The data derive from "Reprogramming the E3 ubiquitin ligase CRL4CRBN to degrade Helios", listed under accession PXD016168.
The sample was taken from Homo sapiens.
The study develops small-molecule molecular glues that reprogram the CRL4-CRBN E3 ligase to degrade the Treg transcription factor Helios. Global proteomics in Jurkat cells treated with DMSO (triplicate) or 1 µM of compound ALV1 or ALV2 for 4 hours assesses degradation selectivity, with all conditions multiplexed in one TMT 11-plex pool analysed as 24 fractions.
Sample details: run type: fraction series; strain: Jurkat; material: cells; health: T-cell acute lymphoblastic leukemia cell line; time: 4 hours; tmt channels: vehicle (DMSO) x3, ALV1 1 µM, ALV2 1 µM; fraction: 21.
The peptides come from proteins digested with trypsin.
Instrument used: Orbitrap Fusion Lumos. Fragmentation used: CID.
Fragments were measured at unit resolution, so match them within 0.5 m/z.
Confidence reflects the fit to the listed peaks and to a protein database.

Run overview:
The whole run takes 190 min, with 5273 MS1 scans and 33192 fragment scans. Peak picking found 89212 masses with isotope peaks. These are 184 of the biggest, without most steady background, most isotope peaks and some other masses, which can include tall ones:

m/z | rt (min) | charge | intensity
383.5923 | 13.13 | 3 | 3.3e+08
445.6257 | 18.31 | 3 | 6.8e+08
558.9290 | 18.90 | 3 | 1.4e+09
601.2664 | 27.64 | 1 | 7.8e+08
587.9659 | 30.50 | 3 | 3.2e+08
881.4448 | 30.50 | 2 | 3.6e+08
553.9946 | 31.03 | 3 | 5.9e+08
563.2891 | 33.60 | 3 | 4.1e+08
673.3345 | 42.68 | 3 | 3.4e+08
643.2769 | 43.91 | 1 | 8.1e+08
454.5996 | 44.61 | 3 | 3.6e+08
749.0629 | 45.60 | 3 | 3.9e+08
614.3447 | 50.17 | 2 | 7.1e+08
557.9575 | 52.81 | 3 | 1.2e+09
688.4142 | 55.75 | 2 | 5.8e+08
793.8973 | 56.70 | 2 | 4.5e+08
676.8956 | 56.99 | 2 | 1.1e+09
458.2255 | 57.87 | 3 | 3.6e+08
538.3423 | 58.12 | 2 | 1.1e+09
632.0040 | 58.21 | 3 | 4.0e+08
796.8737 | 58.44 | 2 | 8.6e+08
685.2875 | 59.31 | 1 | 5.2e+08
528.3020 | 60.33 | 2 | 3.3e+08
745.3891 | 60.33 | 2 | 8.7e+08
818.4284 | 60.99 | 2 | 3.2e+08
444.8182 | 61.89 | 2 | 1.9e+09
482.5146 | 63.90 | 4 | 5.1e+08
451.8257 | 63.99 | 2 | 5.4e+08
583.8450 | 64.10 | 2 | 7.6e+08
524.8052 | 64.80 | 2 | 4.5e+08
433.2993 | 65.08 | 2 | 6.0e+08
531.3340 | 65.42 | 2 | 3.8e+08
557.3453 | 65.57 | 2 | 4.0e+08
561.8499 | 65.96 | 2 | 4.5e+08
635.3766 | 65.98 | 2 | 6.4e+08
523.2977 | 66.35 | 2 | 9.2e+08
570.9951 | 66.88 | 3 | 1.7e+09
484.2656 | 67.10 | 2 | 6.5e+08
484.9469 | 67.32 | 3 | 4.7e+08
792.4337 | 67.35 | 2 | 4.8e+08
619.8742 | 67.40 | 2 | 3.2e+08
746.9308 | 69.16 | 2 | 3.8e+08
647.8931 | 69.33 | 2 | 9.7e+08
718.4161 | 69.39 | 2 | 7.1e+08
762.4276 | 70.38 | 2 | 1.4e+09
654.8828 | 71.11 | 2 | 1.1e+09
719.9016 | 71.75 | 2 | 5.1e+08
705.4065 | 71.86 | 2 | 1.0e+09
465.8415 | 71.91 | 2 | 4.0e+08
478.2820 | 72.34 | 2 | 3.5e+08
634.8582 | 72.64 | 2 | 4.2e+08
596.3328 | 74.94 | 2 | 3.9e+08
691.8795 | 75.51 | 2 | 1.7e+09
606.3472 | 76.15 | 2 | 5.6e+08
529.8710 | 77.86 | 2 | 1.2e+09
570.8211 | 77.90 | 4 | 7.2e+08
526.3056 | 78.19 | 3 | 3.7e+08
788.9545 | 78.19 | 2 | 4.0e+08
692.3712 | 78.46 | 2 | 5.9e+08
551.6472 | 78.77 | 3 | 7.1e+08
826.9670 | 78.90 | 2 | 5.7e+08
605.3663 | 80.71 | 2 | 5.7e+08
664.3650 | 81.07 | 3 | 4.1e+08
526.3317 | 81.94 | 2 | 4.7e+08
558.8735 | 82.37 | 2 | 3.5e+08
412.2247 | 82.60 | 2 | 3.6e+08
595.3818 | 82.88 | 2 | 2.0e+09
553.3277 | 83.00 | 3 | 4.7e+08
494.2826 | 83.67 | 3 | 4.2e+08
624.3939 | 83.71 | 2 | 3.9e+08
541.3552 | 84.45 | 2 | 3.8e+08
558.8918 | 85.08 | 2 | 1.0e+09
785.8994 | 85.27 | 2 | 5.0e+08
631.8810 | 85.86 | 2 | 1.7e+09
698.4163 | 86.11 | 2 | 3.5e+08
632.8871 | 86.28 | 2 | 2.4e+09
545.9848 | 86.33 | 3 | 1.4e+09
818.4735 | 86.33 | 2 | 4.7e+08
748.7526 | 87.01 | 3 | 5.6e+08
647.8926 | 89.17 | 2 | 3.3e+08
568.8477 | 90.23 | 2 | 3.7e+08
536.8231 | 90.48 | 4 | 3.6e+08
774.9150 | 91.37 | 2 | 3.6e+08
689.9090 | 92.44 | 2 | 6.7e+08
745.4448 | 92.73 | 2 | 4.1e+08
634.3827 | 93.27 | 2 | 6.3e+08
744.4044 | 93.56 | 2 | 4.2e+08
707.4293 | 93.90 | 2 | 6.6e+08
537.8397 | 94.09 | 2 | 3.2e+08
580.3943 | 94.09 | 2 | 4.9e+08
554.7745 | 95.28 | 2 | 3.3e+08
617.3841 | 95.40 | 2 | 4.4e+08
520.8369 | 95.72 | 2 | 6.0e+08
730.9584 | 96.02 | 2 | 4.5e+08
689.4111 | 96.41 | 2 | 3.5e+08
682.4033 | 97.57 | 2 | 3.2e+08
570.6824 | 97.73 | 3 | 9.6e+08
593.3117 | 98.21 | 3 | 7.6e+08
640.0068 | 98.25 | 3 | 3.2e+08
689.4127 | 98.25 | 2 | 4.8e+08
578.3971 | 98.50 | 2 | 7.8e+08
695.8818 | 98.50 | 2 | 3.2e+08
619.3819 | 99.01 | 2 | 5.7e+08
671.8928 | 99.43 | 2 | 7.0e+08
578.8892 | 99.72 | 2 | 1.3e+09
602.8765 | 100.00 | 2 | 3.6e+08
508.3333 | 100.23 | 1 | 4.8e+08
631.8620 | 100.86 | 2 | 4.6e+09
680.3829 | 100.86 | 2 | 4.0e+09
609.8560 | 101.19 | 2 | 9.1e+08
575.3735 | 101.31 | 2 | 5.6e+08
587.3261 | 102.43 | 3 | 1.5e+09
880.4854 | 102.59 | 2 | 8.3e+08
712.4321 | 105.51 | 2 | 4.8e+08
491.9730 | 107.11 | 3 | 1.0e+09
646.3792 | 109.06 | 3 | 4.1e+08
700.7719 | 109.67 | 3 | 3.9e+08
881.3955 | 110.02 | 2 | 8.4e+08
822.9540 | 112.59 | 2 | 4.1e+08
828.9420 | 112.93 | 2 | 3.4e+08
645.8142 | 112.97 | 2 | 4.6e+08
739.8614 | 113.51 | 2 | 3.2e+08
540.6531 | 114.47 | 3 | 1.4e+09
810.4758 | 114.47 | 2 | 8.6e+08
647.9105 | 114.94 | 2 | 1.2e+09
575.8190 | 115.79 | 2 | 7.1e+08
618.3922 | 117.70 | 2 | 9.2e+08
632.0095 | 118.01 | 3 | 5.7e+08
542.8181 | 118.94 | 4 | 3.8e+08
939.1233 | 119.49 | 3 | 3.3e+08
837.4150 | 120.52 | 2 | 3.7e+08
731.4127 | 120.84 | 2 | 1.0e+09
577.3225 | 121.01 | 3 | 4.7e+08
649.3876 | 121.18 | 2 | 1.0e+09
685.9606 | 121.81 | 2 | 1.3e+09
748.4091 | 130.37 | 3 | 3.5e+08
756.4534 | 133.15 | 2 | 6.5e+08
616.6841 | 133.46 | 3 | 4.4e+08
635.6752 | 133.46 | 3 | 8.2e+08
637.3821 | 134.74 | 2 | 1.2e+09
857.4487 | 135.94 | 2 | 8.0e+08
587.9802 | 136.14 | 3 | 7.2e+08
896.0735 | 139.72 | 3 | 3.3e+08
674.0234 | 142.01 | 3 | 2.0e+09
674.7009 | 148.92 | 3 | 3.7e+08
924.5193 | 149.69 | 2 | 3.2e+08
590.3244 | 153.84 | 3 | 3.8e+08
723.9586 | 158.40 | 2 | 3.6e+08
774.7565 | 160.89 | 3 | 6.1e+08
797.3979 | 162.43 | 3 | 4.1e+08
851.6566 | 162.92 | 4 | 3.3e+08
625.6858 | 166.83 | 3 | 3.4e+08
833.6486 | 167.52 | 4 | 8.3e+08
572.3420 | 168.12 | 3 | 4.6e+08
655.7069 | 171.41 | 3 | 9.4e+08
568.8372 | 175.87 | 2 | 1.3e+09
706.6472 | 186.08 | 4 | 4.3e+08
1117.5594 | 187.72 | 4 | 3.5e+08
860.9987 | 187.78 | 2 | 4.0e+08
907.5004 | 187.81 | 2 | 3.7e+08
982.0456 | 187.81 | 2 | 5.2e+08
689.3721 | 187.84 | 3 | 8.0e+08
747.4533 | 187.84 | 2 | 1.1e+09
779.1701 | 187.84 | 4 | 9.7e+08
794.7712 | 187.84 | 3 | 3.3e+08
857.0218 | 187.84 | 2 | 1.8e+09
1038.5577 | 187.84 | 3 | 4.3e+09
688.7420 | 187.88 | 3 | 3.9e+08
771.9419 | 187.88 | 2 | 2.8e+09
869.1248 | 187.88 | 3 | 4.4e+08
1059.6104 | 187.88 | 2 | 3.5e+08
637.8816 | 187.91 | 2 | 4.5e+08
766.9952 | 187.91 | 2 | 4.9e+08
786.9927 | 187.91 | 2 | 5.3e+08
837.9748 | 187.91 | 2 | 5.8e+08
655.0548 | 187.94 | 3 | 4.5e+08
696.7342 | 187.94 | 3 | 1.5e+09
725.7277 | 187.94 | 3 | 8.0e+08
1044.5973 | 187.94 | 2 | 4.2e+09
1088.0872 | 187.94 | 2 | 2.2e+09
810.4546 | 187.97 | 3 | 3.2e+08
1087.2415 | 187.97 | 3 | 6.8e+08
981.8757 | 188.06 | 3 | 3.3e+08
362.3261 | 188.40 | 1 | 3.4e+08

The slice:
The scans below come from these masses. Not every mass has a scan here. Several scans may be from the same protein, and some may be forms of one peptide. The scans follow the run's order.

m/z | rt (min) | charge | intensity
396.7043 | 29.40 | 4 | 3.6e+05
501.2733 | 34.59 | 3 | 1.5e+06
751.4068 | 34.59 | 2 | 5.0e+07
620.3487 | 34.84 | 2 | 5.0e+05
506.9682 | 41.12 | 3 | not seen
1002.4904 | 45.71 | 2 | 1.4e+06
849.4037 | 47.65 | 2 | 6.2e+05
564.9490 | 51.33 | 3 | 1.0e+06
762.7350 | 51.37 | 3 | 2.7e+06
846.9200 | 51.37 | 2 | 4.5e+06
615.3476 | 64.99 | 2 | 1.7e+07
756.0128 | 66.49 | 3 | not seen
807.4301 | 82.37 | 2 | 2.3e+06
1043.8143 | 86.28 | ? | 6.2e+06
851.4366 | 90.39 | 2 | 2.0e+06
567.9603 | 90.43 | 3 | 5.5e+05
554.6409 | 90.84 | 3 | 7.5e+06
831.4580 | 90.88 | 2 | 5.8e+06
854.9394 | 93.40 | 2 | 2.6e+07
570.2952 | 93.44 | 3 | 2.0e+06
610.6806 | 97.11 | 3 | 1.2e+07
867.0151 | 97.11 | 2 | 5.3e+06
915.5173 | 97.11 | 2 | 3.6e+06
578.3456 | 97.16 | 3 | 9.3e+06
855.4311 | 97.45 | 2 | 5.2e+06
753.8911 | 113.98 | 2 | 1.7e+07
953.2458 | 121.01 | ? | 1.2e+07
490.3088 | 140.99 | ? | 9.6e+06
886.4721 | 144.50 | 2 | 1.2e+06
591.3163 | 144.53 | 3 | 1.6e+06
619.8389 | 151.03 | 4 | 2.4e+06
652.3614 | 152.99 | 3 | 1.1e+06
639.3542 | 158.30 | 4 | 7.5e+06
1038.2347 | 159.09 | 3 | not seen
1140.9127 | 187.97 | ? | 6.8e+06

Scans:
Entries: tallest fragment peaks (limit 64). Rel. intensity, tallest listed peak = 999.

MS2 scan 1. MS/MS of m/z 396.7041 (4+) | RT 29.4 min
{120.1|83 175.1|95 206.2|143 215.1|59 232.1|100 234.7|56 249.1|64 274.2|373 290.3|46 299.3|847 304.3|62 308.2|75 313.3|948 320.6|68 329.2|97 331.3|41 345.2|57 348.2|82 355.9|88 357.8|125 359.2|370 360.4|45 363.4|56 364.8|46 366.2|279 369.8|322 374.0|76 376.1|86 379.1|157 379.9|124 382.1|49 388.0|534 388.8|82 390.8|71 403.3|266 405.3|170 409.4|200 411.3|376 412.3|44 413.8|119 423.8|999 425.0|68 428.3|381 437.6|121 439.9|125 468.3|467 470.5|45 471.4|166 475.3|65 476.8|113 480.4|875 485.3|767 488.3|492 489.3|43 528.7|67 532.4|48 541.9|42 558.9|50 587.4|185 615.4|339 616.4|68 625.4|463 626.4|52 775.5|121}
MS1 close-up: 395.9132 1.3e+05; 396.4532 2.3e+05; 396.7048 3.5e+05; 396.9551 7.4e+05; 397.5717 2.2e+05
Match: (tmt)-EEHLAC(cam)FGHVR (0.99)
Protein: Coiled-coil domain-containing protein 97 (CCDC97, Q96F63)
Labelled peaks:
- 423.8: y7++
- 313.3: b3++
- 480.4: y8++
- 485.3: b6++
- 388.0: y6++
- 488.3: b2+
- 468.3: y4+
- 625.4: b3+
- 411.3: y3+
- 274.2: y2+
- 359.2: b1+
- 615.4: y5+
- 369.8: b4++
- 409.4: y10+++
- 587.4: b8++
- 405.3: b5++
- 206.2: y3++ or y5+++
- 775.5: y6+
- 175.1: y1+
- 120.1: F immonium
- 308.2: y5++
- 616.4: y5+ 13C
- 234.7: y4++
- 626.4: b3+ 13C
- 558.9: b7++
- 412.3: y3+ 13C
- 489.3: b2+ 13C
- 331.3: a1+

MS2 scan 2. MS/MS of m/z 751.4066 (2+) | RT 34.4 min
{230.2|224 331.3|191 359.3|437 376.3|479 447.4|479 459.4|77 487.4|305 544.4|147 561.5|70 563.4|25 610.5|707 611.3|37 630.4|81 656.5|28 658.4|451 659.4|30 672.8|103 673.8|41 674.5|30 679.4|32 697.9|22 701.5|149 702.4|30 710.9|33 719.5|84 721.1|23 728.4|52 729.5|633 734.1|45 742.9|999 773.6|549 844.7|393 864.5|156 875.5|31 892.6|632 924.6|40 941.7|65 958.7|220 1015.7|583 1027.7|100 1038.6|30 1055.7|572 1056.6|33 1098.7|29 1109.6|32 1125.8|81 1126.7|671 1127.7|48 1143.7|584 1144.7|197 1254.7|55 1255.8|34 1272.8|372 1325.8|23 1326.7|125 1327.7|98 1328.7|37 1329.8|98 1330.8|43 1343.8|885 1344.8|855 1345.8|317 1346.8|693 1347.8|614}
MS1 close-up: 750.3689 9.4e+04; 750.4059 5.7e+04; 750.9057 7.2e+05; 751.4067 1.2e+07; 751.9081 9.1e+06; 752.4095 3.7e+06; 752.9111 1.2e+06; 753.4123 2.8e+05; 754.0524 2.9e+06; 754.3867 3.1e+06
Match: (tmt)-EQGNAYYAK(tmt) (0.99)
Protein: DnaJ homolog subfamily C member 7 (DNAJC7, Q99615)
Labelled peaks:
- 610.5: y3+
- 1126.7: b8+
- 729.5: b5+
- 892.6: b6+
- 1143.7: y8+
- 1015.7: y7+
- 1055.7: b7+
- 773.6: y4+
- 376.3: y1+
- 447.4: y2+
- 658.4: b4+
- 359.3: b1+
- 844.7: y5+
- 487.4: b2+
- 958.7: y6+
- 1144.7: y8+ 13C
- 331.3: a1+
- 864.5: a6+
- 701.5: a5+
- 544.4: b3+
- 1027.7: a7+
- 630.4: a4+
- 459.4: a2+
- 941.7: y6-NH3+
- 1127.7: b8+ 13C
- 611.3: y3+ 13C
- 1056.6: b7+ 13C
- 1109.6: b8-NH3+
- 875.5: b6-NH3+
- 659.4: b4+ 13C
- 1038.6: b7-NH3+
- 1098.7: a8+

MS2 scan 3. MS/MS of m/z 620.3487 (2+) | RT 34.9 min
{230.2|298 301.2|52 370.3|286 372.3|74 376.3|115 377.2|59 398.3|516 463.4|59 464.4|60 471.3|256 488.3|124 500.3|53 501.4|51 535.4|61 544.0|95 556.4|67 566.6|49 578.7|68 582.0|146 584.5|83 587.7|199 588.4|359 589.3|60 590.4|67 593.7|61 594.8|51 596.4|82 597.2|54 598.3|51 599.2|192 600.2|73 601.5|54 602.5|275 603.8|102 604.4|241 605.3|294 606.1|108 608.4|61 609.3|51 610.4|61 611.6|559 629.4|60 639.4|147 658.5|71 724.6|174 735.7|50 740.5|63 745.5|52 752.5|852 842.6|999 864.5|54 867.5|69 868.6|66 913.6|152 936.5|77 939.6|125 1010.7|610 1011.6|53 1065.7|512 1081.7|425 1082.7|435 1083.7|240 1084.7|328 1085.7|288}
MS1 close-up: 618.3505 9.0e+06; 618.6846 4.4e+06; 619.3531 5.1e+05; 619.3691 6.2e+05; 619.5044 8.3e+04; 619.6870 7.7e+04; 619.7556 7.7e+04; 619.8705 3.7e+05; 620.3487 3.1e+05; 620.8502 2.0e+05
Match: (tmt)-PAPSGLPSER (0.99)
Protein: Integrator complex subunit 1 (INTS1, Q8N201)
Labelled peaks:
- 842.6: y8+
- 752.5: b6+
- 611.6: precursor-H2O++
- 398.3: b2+
- 1065.7: b9+
- 370.3: a2+
- 471.3: y4-NH3+
- 724.6: a6+
- 913.6: y9+
- 639.4: b5+
- 488.3: y4+
- 936.5: b8+
- 658.5: y6+
- 601.5: y5+
- 301.2: y5++
- 745.5: y7+

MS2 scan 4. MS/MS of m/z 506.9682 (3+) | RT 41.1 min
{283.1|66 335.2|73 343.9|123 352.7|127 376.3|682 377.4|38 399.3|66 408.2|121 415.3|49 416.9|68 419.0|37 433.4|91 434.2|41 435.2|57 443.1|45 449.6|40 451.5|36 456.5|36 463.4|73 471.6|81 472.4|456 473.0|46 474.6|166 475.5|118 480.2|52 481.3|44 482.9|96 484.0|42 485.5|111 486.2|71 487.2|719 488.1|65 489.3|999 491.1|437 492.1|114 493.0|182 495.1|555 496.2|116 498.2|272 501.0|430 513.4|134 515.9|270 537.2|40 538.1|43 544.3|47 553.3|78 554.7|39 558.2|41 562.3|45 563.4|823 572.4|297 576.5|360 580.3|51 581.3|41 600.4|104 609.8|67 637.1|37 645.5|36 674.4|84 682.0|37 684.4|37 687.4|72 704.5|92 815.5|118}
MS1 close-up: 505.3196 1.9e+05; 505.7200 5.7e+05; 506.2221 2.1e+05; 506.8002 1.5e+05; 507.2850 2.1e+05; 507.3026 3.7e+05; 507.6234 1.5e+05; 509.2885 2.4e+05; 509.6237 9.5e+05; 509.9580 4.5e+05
Match: (tmt)-SPVSSQQSLK(tmt) (0.99)
Protein: GRIP and coiled-coil domain-containing protein 2 (GCC2, Q8IWJ2)
Labelled peaks:
- 489.3: y2+
- 563.4: b9-H2O++
- 376.3: y1+
- 472.4: b7++
- 501.0: precursor-H2O+++
- 576.5: y3+
- 572.4: b9++ or a4+
- 515.9: b8++
- 513.4: b3+
- 815.5: b6+
- 600.4: b4+
- 704.5: y4+
- 416.9: y5++
- 377.4: y1+ 13C

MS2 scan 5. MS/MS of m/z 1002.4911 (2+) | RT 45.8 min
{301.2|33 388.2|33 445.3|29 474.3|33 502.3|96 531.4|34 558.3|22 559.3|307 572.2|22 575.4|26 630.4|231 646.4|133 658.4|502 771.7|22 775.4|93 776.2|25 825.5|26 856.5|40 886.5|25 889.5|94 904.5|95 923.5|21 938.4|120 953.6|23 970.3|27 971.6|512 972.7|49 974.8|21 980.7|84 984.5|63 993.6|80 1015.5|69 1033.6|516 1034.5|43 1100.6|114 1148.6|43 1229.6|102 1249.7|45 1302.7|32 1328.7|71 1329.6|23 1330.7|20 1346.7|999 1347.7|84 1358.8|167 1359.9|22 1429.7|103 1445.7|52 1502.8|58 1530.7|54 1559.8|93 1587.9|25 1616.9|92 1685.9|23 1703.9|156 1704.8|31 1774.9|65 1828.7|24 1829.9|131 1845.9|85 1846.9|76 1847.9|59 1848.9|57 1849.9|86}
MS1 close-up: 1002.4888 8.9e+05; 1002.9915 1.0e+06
Match: no confident match

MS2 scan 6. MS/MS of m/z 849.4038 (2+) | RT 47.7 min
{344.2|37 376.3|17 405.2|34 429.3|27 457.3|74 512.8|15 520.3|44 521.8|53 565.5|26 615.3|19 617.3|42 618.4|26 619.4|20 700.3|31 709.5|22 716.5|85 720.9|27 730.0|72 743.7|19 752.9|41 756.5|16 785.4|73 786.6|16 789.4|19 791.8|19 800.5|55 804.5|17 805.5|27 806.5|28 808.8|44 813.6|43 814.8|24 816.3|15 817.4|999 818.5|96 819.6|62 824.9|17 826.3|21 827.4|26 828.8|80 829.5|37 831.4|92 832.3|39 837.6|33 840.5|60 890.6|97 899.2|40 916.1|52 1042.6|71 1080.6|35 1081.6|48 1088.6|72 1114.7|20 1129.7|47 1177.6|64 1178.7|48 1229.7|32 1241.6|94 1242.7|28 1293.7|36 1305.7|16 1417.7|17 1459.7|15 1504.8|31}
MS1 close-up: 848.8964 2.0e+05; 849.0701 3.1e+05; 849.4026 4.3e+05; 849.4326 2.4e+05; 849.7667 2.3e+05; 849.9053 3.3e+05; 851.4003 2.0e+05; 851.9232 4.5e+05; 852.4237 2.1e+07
Match: (tmt)-NIPQM(ox)SFDDTER (0.90)
Protein: PITH domain-containing protein 1 (PITHD1, Q9GZP4)
Labelled peaks:
- 1241.6: y10+
- 457.3: b2+
- 840.5: precursor-H2O++
- 520.3: y4+
- 617.3: y5-H2O+
- 344.2: b1+
- 1293.7: b9+
- 405.2: y3+
- 1242.7: y10+ 13C
- 429.3: a2+

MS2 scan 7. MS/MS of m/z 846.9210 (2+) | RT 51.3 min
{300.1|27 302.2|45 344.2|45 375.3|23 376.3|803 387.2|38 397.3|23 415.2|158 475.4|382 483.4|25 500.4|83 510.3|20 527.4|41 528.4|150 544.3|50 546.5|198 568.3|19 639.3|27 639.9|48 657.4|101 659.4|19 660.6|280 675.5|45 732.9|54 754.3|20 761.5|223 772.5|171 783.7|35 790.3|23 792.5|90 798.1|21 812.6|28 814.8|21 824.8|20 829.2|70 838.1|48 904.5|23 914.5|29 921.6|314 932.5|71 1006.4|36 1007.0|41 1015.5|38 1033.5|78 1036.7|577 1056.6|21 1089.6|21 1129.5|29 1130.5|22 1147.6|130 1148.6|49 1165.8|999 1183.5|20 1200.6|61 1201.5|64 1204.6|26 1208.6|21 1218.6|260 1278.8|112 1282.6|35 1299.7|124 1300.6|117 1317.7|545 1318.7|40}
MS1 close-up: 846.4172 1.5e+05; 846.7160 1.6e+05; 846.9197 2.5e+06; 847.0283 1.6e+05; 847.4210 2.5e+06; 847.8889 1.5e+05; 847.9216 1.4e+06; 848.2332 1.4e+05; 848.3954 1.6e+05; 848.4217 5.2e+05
Match: LDDAIEDC(cam)TNAVK(tmt) (0.99)
Protein: DnaJ homolog subfamily C member 7 (DNAJC7, Q99615)
Labelled peaks:
- 1165.8: y8+
- 376.3: y1+
- 1036.7: y7+
- 1317.7: b12+
- 475.4: y2+
- 921.6: y6+
- 660.6: y4+
- 1218.6: b11+
- 761.5: y5+
- 546.5: y3+
- 772.5: b7+
- 415.2: b4+
- 528.4: b5+
- 1147.6: b10+ or y8-H2O+
- 1299.7: b12-H2O+
- 1278.8: y9+
- 657.4: b6+
- 500.4: a5+
- 1033.5: b9+
- 932.5: b8+
- 1201.5: b11-NH3+
- 1200.6: b11-H2O+
- 732.9: y11++
- 639.9: y9++
- 838.1: precursor-H2O++
- 344.2: b3+
- 675.5: y10++
- 1318.7: b12+ 13C
- 387.2: a4+
- 1015.5: b9-H2O+
- 914.5: b8-H2O+
- 1129.5: b10-H2O+
- 397.3: b4-H2O+
- 754.3: b7-H2O+
- 510.3: b5-H2O+

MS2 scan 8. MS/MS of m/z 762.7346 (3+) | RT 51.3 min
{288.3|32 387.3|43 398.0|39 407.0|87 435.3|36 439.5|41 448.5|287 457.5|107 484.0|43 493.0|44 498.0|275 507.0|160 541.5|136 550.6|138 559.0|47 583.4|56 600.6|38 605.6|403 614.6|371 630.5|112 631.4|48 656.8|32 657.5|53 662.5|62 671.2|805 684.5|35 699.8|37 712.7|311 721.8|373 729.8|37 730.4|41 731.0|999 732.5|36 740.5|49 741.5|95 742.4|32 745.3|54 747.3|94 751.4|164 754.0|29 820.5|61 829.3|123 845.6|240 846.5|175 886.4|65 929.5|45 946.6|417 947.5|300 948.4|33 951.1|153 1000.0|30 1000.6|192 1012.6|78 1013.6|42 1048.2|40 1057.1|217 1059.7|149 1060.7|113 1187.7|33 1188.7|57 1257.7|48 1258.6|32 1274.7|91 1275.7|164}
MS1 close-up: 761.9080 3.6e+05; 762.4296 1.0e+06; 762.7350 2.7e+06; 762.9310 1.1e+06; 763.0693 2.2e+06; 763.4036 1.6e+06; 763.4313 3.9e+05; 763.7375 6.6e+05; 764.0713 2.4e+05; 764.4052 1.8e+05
Match: (tmt)-SEHTQTVSQLTSQNEVLR (0.99)
Protein: GRIP and coiled-coil domain-containing protein 2 (GCC2, Q8IWJ2)
Labelled peaks:
- 671.2: b10++
- 946.6: y8+
- 605.6: b9-H2O++
- 721.8: b11++
- 614.6: b9++ or y16+++
- 712.7: b11-H2O++
- 947.5: y8+ 13C
- 845.6: y7+
- 507.0: b7++
- 1059.7: y9+
- 550.6: b8++
- 829.3: b13++
- 1060.7: y9+ 13C
- 630.5: y5+
- 457.5: b6++
- 741.5: y6-NH3+
- 1274.7: y11+
- 407.0: b5++
- 1012.6: b7+
- 583.4: b3+
- 740.5: y6-H2O+
- 631.4: y5+ 13C
- 929.5: y8-NH3+
- 387.3: y3+
- 1013.6: b7+ 13C
- 684.5: b4+
- 1187.7: y10+
- 288.3: y2+
- 742.4: y6-NH3+ 13C

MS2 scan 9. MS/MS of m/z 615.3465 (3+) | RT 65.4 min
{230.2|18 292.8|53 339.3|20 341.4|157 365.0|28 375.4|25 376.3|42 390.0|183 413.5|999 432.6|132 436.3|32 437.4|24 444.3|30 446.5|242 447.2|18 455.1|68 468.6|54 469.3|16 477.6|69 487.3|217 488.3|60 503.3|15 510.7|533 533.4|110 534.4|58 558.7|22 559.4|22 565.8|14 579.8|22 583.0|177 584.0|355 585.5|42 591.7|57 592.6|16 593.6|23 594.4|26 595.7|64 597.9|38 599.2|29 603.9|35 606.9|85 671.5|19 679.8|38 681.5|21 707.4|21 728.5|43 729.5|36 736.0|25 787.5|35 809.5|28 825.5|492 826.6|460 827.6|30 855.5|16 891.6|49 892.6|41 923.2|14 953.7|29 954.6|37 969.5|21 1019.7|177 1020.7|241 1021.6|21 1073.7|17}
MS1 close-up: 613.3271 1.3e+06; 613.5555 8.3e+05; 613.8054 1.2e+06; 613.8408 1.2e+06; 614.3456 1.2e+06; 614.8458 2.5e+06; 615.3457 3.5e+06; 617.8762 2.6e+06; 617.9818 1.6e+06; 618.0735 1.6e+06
Match: (tmt)-EQPPPLQPPQQSIR (0.99)
Protein: Mitotic deacetylase-associated SANT domain protein (MIDEAS, Q6PJG2)
Labelled peaks:
- 413.5: y7++
- 510.7: b7++
- 825.5: y7+
- 446.5: b6++
- 487.3: b2+
- 390.0: b5++
- 1019.7: b7+
- 341.4: b4++
- 488.3: b2+ 13C
- 891.6: b6+
- 728.5: y6+
- 953.7: y8+
- 375.4: y3+
- 681.5: b4+
- 503.3: y4+

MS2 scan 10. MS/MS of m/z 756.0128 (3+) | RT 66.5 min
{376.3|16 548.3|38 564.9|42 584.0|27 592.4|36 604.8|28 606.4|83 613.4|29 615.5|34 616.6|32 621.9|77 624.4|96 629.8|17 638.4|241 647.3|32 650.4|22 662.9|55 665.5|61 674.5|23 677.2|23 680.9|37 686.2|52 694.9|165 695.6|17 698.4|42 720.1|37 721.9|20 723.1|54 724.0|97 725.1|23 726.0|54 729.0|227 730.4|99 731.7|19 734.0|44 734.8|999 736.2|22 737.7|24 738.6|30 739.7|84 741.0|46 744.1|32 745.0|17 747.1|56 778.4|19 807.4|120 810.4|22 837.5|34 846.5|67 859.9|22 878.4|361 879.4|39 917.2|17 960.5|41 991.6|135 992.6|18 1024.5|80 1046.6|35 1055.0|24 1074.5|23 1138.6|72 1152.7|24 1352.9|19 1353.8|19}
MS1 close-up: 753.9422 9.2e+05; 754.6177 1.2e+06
Match: (tmt)-M(ox)LC(cam)QMDNHLAC(cam)VNC(cam)VR (0.98)
Protein: Protein HIRA (HIRA, P54198)
Labelled peaks:
- 878.4: y7+
- 638.4: b8++
- 694.9: b9++
- 991.6: y8+
- 807.4: y6+
- 730.4: b10++
- 1024.5: b6+
- 621.9: y10++
- 1138.6: b7+
- 564.9: y9++
- 879.4: y7+ 13C
- 548.3: y4+
- 1046.6: b15++
- 647.3: y5+
- 859.9: b12++
- 810.4: b11++
- 650.4: b3+
- 778.4: b4+
- 992.6: y8+ 13C

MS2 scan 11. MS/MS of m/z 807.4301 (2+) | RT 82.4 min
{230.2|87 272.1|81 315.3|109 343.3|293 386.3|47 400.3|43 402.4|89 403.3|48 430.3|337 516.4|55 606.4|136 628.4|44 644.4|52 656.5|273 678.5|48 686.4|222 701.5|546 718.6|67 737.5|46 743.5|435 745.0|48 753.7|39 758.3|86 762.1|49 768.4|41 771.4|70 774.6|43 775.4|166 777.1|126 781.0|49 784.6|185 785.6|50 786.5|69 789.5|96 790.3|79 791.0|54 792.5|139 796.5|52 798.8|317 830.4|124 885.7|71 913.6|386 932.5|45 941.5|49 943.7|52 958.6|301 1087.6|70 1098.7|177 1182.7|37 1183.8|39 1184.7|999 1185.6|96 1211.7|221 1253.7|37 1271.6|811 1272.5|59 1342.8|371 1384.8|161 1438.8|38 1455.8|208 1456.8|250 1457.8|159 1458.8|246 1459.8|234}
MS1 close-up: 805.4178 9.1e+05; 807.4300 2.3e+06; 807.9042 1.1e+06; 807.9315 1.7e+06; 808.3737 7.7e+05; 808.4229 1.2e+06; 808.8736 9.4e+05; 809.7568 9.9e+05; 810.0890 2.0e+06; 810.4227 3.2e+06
Match: (tmt)-LSPEQEGQLMPR (0.99)
Protein: Integrator complex subunit 1 (INTS1, Q8N201)
Labelled peaks:
- 1184.7: y10+
- 1271.6: y11+
- 701.5: y6+
- 913.6: b6+
- 1342.8: b10+
- 430.3: b2+
- 798.8: precursor-H2O++
- 958.6: y8+
- 343.3: b1+
- 656.5: b4+
- 1211.7: b9+
- 784.6: b5+
- 1098.7: b8+
- 830.4: y7+
- 315.3: a1+
- 1185.6: y10+ 13C
- 402.4: a2+
- 272.1: y2+
- 885.7: a6+
- 1087.6: y9+
- 1272.5: y11+ 13C
- 516.4: y4+
- 644.4: y5+
- 785.6: b5+ 13C
- 941.5: y8-NH3+
- 403.3: y3+
- 386.3: y3-NH3+
- 1183.8: a9+
- 1253.7: y11-H2O+

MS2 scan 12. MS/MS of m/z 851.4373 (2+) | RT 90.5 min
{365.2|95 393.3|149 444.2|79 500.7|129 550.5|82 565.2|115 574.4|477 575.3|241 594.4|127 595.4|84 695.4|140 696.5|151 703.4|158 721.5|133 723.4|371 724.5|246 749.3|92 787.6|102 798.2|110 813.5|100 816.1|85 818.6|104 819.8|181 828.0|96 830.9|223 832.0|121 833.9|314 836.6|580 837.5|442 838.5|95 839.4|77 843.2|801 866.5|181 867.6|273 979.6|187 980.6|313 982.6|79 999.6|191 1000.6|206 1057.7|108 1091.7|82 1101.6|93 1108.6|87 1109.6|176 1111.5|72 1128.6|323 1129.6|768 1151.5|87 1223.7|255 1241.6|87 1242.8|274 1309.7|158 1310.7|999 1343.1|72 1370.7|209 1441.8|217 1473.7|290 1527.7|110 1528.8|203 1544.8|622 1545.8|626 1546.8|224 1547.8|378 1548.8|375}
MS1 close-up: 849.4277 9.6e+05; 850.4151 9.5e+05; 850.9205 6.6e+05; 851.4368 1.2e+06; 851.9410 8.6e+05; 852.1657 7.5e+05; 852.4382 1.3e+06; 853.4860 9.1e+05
Match: (tmt)-YSNELYELQASR (0.99)
Protein: Host cell factor 2 (HCFC2, Q9Y5Z7)
Labelled peaks:
- 836.6: b5+
- 574.4: y5+
- 723.4: b4+
- 1128.6: b7+
- 1223.7: b8-H2O+
- 575.3: y5+ 13C
- 999.6: b6+
- 979.6: y8+
- 866.5: y7+
- 703.4: y6+
- 1309.7: y11+
- 393.3: b1+
- 695.4: a4+
- 594.4: b3+
- 1527.7: b11+
- 818.6: b5-H2O+
- 365.2: a1+
- 1241.6: b8+
- 1108.6: y9+
- 1091.7: y9-NH3+
- 444.2: y4-NH3+
- 982.6: b6-NH3+
- 1111.5: b7-NH3+

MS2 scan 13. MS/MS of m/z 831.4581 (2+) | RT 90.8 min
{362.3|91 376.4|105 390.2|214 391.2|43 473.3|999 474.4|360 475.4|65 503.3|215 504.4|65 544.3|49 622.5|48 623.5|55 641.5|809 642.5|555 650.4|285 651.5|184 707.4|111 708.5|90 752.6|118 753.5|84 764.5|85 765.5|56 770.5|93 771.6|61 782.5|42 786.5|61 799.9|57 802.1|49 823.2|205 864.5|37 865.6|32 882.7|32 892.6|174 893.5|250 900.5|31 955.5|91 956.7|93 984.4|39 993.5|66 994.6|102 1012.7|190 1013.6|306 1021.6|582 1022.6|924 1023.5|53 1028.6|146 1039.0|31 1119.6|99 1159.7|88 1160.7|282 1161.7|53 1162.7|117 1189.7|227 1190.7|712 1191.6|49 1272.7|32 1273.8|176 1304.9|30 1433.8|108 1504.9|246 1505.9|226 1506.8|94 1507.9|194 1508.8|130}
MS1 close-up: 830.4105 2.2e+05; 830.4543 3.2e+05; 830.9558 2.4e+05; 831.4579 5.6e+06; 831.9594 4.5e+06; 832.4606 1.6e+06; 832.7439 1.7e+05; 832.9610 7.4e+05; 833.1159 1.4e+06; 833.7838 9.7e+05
Match: (tmt)-C(cam)LFGGQEPAPK(tmt) (0.99)
Protein: Mitotic deacetylase-associated SANT domain protein (MIDEAS, Q6PJG2)
Labelled peaks:
- 473.3: y2+
- 641.5: y4+
- 1021.6: b7+
- 474.4: y2+ 13C
- 650.4: b3+
- 1189.7: b9+
- 503.3: b2+
- 390.2: b1+
- 1012.7: y8+
- 892.6: b6+
- 707.4: b4+
- 376.4: y1+
- 994.6: y8-H2O+
- 770.5: y5+
- 362.3: a1+
- 955.5: y7+
- 1159.7: y9+
- 764.5: b5+
- 993.5: a7+
- 504.4: b2+ 13C
- 623.5: y4-H2O+
- 544.3: y3+
- 622.5: a3+
- 391.2: b1+ 13C
- 864.5: a6+
- 1272.7: y10+

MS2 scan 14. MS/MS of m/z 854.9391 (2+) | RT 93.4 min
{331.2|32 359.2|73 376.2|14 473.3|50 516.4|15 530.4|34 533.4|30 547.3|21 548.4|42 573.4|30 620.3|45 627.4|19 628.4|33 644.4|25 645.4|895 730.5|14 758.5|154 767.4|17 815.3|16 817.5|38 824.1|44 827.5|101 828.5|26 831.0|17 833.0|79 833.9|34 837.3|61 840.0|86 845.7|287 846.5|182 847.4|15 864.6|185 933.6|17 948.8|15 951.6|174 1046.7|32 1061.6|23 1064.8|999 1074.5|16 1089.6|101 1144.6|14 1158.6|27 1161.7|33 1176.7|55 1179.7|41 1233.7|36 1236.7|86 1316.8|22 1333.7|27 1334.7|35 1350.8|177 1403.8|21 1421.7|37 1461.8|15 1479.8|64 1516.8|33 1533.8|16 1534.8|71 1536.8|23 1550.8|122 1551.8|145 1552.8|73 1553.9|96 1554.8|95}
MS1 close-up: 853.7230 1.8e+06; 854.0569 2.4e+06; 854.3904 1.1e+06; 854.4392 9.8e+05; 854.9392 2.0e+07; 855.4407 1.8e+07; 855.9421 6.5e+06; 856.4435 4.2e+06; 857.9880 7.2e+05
Match: (tmt)-ENGDLSPFSGTSLR (0.99)
Protein: 1-phosphatidylinositol 4,5-bisphosphate phosphodiesterase gamma-1 (PLCG1, P19174)
Labelled peaks:
- 1064.8: y10+
- 645.4: b4+
- 864.6: y8+
- 1350.8: y13+
- 951.6: y9+
- 758.5: b5+
- 827.5: b6-H2O+
- 1089.6: b8+
- 1236.7: y12+
- 359.2: b1+
- 1534.8: b13+
- 1176.7: b9+
- 473.3: b2+
- 620.3: y6+
- 1179.7: y11+
- 817.5: a6+
- 1421.7: b12+
- 1233.7: b10+
- 1334.7: b11+
- 530.4: b3+
- 628.4: b4-NH3+
- 1516.8: b13-H2O+
- 1161.7: y11-H2O+
- 1046.7: y10-H2O+
- 331.2: a1+
- 533.4: y5+
- 1158.6: b9-H2O+
- 1333.7: y13-NH3+
- 1061.6: a8+
- 1316.8: b11-H2O+
- 1403.8: b12-H2O+
- 627.4: b4-H2O+
- 933.6: y9-H2O+
- 516.4: y5-NH3+

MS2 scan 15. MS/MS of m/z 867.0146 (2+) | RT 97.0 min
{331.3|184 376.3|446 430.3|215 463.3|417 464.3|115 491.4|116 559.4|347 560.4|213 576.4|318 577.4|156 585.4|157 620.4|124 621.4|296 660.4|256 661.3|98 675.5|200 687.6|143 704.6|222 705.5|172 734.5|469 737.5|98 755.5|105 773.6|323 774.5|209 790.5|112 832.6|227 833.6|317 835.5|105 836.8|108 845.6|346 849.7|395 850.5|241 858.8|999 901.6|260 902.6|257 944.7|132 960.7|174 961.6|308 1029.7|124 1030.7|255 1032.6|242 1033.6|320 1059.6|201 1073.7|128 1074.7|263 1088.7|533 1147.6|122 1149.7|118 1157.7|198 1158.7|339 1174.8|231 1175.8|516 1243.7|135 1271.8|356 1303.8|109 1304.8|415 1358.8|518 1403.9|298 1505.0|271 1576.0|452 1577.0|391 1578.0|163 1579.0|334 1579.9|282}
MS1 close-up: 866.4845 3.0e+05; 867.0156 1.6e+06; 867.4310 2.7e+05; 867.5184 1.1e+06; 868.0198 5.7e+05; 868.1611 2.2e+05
Match: (tmt)-TVETLQQQLSK(tmt) (0.99)
Protein: GRIP and coiled-coil domain-containing protein 2 (GCC2, Q8IWJ2)
Labelled peaks:
- 376.3: y1+
- 463.3: y2+
- 559.4: b3+
- 773.6: b5+
- 576.4: y3+
- 901.6: b6+
- 660.4: b4+
- 1174.8: y8+
- 832.6: y5+
- 704.6: y4+
- 430.3: b2+
- 774.5: b5+ 13C
- 1157.7: b8+
- 331.3: b1+
- 960.7: y6+
- 577.4: y3+ 13C
- 1073.7: y7+
- 1029.7: b7+
- 464.3: y2+ 13C
- 1303.8: y9+
- 755.5: b5-H2O+
- 661.3: b4+ 13C

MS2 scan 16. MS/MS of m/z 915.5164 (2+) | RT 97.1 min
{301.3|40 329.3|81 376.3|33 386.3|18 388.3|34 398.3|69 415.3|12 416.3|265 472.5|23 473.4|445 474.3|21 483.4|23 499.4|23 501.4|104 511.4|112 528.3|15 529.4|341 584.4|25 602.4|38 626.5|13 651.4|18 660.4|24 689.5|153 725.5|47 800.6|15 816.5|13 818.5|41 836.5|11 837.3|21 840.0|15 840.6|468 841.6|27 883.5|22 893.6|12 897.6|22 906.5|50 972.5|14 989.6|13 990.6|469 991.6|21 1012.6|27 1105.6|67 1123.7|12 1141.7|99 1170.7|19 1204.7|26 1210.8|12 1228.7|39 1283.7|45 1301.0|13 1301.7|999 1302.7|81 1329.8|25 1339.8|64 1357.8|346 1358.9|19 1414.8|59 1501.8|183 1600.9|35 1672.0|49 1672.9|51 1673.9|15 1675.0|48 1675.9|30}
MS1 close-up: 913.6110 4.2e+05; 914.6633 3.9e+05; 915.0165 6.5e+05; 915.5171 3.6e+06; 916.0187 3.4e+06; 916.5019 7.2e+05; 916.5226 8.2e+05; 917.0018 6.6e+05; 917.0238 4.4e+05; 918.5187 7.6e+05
Match: (tmt)-VSIPVDATESEPK(tmt) (0.99)
Protein: Cotranscriptional regulator ARB2A (ARB2A, Q8WUF8)
Labelled peaks:
- 1301.7: y10+
- 990.6: y7+
- 840.6: b6+
- 473.4: y2+
- 1357.8: b11+
- 529.4: b3+
- 416.3: b2+
- 1501.8: y12+
- 689.5: y4+
- 511.4: b3-H2O+
- 501.4: a3+
- 1141.7: b9+
- 329.3: b1+
- 1302.7: y10+ 13C
- 398.3: b2-H2O+
- 1105.6: y8+
- 1339.8: b11-H2O+
- 1414.8: y11+
- 906.5: precursor-H2O++
- 725.5: b5+
- 1283.7: y10-H2O+
- 818.5: y5+
- 301.3: a1+
- 1228.7: b10+
- 602.4: y3+
- 388.3: a2+
- 376.3: y1+
- 1012.6: b8+
- 841.6: b6+ 13C
- 1204.7: y9+
- 584.4: y3-H2O+
- 1329.8: a11+
- 883.5: a7+
- 991.6: y7+ 13C
- 474.3: y2+ 13C
- 1358.9: b11+ 13C
- 972.5: y7-H2O+
- 626.5: b4+
- 893.6: b7-H2O+
- 1123.7: b9-H2O+

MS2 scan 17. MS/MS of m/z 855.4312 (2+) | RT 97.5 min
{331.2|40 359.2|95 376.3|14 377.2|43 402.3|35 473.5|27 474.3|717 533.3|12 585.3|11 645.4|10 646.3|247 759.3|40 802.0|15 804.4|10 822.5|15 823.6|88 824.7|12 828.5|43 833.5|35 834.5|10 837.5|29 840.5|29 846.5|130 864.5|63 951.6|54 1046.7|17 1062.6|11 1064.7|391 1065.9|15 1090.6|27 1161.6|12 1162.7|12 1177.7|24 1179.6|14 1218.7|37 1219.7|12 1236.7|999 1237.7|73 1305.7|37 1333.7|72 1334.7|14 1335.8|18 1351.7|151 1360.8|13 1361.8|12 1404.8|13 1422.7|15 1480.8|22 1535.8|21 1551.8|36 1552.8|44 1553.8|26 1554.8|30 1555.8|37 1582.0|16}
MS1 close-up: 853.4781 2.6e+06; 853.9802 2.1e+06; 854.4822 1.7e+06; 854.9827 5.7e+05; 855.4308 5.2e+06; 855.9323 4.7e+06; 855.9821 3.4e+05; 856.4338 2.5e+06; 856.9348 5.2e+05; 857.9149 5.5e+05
Against scan 14, the neutral mass is about 0.98 Da heavier. Shared peaks include scan 14's b1+, y5+, y8+, y9+, y10+ and y12+.
Match: (tmt)-EN(deam)GDLSPFSGTSLR (0.98)
Protein: 1-phosphatidylinositol 4,5-bisphosphate phosphodiesterase gamma-1 (PLCG1, P19174)
Labelled peaks:
- 1236.7: y12+
- 474.3: b2+
- 1064.7: y10+
- 646.3: b4+
- 1351.7: y13+
- 359.2: b1+
- 1237.7: y12+ 13C
- 1333.7: y13-H2O+
- 864.5: y8+
- 951.6: y9+
- 828.5: b6-H2O+
- 759.3: b5+
- 331.2: a1+
- 1218.7: y12-H2O+
- 1090.6: b8+
- 1177.7: b9+
- 1535.8: b13+
- 1046.7: y10-H2O+
- 1422.7: b12+
- 1065.9: y10+ 13C
- 1404.8: b12-H2O+
- 1161.6: y11-H2O+
- 533.3: y5+

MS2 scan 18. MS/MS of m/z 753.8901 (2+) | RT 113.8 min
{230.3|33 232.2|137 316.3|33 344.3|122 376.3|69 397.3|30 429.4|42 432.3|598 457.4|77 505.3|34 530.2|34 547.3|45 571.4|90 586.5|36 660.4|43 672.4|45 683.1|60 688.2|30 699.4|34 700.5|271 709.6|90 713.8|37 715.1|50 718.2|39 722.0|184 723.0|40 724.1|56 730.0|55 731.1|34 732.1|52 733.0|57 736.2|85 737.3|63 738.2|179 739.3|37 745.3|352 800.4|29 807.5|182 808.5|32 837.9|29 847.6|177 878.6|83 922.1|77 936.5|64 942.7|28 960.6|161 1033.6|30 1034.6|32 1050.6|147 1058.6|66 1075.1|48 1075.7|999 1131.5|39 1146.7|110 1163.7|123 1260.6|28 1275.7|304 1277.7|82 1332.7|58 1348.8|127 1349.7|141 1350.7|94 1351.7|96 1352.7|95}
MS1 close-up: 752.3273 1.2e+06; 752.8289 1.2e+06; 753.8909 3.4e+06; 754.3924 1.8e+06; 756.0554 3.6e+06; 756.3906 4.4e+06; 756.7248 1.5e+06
Match: (tmt)-NLNEFLDAEGR (0.99)
Protein: Paraneoplastic antigen-like protein 8A (PNMA8A, Q86V59)
Labelled peaks:
- 1075.7: b7+
- 432.3: y4+
- 745.3: precursor-H2O++
- 1275.7: b9+
- 700.5: b4+
- 807.5: y7+
- 847.6: b5+
- 960.6: b6+
- 1050.6: y9+
- 232.2: y2+
- 1163.7: y10+
- 344.3: b1+
- 1146.7: b8+
- 571.4: b3+
- 457.4: b2+
- 1058.6: b7-NH3+
- 936.5: y8+
- 1332.7: b10+
- 672.4: a4+
- 547.3: y5+
- 660.4: y6+
- 429.4: a2+
- 316.3: a1+
- 808.5: y7+ 13C
- 1033.6: y9-NH3+
- 942.7: b6-H2O+

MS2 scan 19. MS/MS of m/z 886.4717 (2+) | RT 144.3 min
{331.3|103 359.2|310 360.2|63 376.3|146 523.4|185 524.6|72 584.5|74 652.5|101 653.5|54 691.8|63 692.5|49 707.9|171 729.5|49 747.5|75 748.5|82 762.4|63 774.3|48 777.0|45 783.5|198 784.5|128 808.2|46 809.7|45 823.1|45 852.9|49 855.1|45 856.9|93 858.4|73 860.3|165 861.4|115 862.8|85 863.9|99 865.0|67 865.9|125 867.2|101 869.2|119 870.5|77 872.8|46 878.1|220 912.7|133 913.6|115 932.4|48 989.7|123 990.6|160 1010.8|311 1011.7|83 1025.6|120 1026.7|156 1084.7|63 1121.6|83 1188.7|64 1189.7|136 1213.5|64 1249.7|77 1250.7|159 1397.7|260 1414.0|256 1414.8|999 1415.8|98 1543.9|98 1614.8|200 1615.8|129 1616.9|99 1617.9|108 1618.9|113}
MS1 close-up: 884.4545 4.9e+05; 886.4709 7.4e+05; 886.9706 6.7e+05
Match: (tmt)-EPQYLEMEFK(tmt) (0.99)
Protein: Integrator complex subunit 1 (INTS1, Q8N201)
Labelled peaks:
- 359.2: b1+
- 1414.0: y9+
- 783.5: y4+
- 523.4: y2+
- 860.3: b5+
- 376.3: y1+
- 912.7: y5+
- 784.5: y4+ 13C
- 989.7: b6+
- 1025.6: y6+
- 861.4: b5+ 13C
- 331.3: a1+
- 652.5: y3+
- 1249.7: b8+
- 747.5: b4+
- 584.5: b3+
- 524.6: y2+ 13C
- 1188.7: y7+
- 360.2: b1+ 13C
- 653.5: y3+ 13C
- 729.5: b4-H2O+

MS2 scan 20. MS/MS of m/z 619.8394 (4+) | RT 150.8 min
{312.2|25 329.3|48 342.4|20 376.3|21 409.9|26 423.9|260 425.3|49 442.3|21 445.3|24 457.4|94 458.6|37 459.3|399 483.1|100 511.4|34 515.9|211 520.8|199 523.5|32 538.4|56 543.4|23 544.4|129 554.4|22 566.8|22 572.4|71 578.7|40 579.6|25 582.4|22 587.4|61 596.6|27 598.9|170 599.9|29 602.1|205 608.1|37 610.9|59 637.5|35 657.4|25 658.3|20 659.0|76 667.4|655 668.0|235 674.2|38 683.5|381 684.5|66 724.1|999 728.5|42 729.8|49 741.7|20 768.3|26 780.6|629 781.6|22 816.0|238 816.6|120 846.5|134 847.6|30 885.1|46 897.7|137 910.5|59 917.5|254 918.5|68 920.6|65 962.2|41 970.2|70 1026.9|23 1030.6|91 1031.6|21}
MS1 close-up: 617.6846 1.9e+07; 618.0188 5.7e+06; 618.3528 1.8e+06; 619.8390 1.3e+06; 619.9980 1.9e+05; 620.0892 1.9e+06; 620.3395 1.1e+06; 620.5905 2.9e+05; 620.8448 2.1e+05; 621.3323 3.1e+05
Match: (tmt)-NLPEYALLC(cam)QEHAAVLLHR (0.99)
Protein: Integrator complex subunit 1 (INTS1, Q8N201)
Labelled peaks:
- 724.1: y12++
- 667.4: y11++
- 780.6: y13++
- 683.5: b4+
- 423.9: b5++
- 917.5: b6+
- 816.0: y14++
- 515.9: b7++
- 520.8: y13+++
- 598.9: y15+++
- 897.7: y15++
- 846.5: b5+
- 544.4: y14+++
- 483.1: y12+++
- 457.4: b2+
- 1030.6: b7+
- 970.2: b15++
- 918.5: b6+ 13C
- 684.5: b4+ 13C
- 920.6: b14++
- 587.4: y10++
- 538.4: y4+
- 425.3: y3+
- 885.1: b13++
- 962.2: y16++
- 637.5: y5+
- 523.5: y9++
- 847.6: b5+ 13C
- 312.2: y2+
- 554.4: b3+
- 1031.6: b7+ 13C

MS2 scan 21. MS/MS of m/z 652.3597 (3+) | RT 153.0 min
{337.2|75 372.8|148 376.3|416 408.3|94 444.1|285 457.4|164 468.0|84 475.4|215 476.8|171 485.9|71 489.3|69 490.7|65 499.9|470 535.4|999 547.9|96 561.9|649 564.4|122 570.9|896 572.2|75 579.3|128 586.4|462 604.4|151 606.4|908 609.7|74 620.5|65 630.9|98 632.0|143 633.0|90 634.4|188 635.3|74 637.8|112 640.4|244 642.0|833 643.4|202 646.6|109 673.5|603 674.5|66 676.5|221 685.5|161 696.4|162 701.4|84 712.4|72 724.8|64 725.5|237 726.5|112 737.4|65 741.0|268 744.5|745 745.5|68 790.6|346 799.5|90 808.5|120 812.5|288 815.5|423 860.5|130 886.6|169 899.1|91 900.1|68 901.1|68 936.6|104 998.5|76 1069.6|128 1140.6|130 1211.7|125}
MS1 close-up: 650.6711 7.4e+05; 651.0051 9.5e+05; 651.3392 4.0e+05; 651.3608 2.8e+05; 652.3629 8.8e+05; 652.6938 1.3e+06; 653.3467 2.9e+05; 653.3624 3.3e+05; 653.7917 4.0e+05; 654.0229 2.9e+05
Match: (tmt)-NLEPEWAAAAS(-h2o)EVK(tmt) (0.90)
Protein: Protein disulfide-isomerase A6 (PDIA6, Q15084)
Labelled peaks:
- 535.4: b7++
- 606.4: b9++
- 570.9: b8++
- 642.0: b10++
- 744.5: y5+
- 561.9: b8-H2O++
- 673.5: y4+
- 499.9: b6++
- 586.4: b3+
- 815.5: y6+
- 376.3: y1+
- 790.6: b13++
- 812.5: b5+
- 444.1: y7++
- 741.0: b12++ or y12-H2O++
- 676.5: b11++ or y11-H2O++
- 475.4: y2+
- 886.6: y7+
- 457.4: b2+
- 685.5: y11++
- 604.4: y3+
- 372.8: y5++
- 1140.6: b8+
- 1069.6: b7+
- 1211.7: b9+
- 646.6: precursor-H2O+++
- 408.3: y6++
- 998.5: b6+
- 337.2: y4++
- 745.5: y5+ 13C
- 674.5: y4+ 13C

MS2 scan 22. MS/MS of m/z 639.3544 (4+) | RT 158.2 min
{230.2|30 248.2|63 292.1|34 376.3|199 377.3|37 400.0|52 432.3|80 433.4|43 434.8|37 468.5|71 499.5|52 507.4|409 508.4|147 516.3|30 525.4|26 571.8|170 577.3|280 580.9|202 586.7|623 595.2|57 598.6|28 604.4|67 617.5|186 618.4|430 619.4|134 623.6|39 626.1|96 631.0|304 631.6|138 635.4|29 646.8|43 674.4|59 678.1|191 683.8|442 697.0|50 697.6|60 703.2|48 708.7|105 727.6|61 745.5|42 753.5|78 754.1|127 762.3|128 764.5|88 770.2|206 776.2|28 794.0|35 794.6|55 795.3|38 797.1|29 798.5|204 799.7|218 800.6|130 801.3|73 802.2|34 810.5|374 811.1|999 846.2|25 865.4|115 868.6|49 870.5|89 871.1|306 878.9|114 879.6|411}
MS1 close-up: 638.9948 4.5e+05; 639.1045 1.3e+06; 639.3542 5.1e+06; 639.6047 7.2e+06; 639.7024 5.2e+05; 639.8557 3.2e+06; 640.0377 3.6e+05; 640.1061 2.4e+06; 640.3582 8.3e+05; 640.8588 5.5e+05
Match: not identified

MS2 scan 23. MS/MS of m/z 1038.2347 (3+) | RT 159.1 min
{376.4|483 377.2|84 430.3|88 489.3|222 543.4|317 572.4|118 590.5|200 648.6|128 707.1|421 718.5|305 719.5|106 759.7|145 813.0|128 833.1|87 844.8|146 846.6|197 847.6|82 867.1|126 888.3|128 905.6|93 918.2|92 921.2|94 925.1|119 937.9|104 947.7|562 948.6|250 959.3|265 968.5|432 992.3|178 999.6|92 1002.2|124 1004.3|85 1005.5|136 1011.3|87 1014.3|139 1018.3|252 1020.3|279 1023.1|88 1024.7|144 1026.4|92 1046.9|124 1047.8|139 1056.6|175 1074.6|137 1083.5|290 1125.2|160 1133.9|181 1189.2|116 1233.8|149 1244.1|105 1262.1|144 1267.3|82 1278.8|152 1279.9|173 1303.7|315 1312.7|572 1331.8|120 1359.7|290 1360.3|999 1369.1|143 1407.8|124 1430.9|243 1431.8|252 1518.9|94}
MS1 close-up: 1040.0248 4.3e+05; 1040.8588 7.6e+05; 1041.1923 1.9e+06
Match: (tmt)-TVIPETSVSSTVSSTQ(deam)TMVTQQTIK(tmt) (0.85) or something unlisted (0.15)
Protein: Host cell factor 2 (HCFC2, Q9Y5Z7)
Labelled peaks:
- 1360.3: b24-H2O++
- 1312.7: b23++
- 947.7: y6+
- 376.4: y1+
- 968.5: b17++
- 707.1: b12-H2O++
- 543.4: b3+
- 1303.7: b23-H2O++
- 718.5: y4+
- 1083.5: b19++
- 1431.8: b12+ 13C
- 948.6: y6+ 13C
- 1430.9: b12+
- 489.3: y2+
- 590.5: y3+
- 846.6: y5+
- 1056.6: b8+
- 1125.2: b20-H2O++
- 1278.8: y9+
- 759.7: b13++
- 1074.6: b19-H2O++
- 1407.8: y10+
- 1331.8: b11+
- 572.4: y3-H2O+ or b9++
- 1189.2: b21-H2O++
- 719.5: y4+ 13C
- 918.2: b16++
- 430.3: b2+
- 833.1: y13-H2O++
- 377.2: y1+ 13C
- 847.6: y5+ 13C

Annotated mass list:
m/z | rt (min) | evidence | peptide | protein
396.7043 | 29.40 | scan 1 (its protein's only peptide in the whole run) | (tmt)-EEHLAC(cam)FGHVR | CCDC97 (rests on one peptide)
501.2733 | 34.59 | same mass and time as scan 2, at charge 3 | (tmt)-EQGNAYYAK(tmt) | DNAJC7
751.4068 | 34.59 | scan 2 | (tmt)-EQGNAYYAK(tmt) | DNAJC7
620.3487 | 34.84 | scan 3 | (tmt)-PAPSGLPSER | INTS1
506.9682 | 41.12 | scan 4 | (tmt)-SPVSSQQSLK(tmt) | GCC2
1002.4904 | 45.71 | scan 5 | unlabelled | -
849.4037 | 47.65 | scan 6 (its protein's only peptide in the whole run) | (tmt)-NIPQM(ox)SFDDTER | PITHD1 (rests on one peptide)
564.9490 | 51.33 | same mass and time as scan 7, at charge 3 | LDDAIEDC(cam)TNAVK(tmt) | DNAJC7
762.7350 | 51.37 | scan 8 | (tmt)-SEHTQTVSQLTSQNEVLR | GCC2
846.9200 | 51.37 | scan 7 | LDDAIEDC(cam)TNAVK(tmt) | DNAJC7
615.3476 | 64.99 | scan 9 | (tmt)-EQPPPLQPPQQSIR | MIDEAS
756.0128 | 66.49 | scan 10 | (tmt)-M(ox)LC(cam)QMDNHLAC(cam)VNC(cam)VR | HIRA
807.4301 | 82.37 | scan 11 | (tmt)-LSPEQEGQLMPR | INTS1
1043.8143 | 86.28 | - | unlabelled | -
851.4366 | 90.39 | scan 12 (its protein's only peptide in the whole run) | (tmt)-YSNELYELQASR | HCFC2 (rests on one peptide)
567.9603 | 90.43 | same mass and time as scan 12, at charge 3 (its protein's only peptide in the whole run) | (tmt)-YSNELYELQASR | HCFC2 (rests on one peptide)
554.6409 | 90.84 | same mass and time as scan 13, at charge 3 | (tmt)-C(cam)LFGGQEPAPK(tmt) | MIDEAS
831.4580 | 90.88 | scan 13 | (tmt)-C(cam)LFGGQEPAPK(tmt) | MIDEAS
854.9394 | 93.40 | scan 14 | (tmt)-ENGDLSPFSGTSLR | PLCG1
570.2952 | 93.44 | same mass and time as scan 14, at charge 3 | (tmt)-ENGDLSPFSGTSLR | PLCG1
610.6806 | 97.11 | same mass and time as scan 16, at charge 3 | (tmt)-VSIPVDATESEPK(tmt) | ARB2A
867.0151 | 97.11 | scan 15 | (tmt)-TVETLQQQLSK(tmt) | GCC2
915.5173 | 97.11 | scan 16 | (tmt)-VSIPVDATESEPK(tmt) | ARB2A
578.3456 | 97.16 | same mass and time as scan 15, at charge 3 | (tmt)-TVETLQQQLSK(tmt) | GCC2
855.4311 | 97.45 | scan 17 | (tmt)-EN(deam)GDLSPFSGTSLR | PLCG1
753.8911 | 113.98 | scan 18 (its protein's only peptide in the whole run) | (tmt)-NLNEFLDAEGR | PNMA8A (rests on one peptide)
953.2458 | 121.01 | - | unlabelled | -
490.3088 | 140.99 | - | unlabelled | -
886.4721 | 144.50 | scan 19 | (tmt)-EPQYLEMEFK(tmt) | INTS1
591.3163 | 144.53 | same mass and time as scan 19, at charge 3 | (tmt)-EPQYLEMEFK(tmt) | INTS1
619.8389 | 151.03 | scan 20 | (tmt)-NLPEYALLC(cam)QEHAAVLLHR | INTS1
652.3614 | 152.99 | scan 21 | (tmt)-NLEPEWAAAAS(-h2o)EVK(tmt) | PDIA6
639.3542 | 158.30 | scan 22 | unlabelled | -
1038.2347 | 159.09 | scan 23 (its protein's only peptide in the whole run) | (tmt)-TVIPETSVSSTVSSTQ(deam)TMVTQQTIK(tmt) | HCFC2 (rests on one peptide)
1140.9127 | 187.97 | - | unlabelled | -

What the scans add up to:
- Scans 2 and 7: 2 peptides of DnaJ homolog subfamily C member 7 (DNAJC7, Q99615). These scans cover residues 33-41 and 310-322 of its 494 residues.
- Scans 3, 11, 19 and 20: 4 peptides of Integrator complex subunit 1 (INTS1, Q8N201). These scans cover residues 48-57, 306-317, 525-534 and 2143-2161 of its 2190 residues.
- Scans 4, 8 and 15: 3 peptides of GRIP and coiled-coil domain-containing protein 2 (GCC2, Q8IWJ2). These scans cover residues 1423-1440, 1457-1467 and 1483-1492 of its 1684 residues.
- Scans 9 and 13: 2 peptides of Mitotic deacetylase-associated SANT domain protein (MIDEAS, Q6PJG2). These scans cover residues 16-40 of its 1045 residues.
- Scans 12 and 23: 2 peptides of Host cell factor 2 (HCFC2, Q9Y5Z7). These scans cover residues 96-107 and 506-530 of its 792 residues.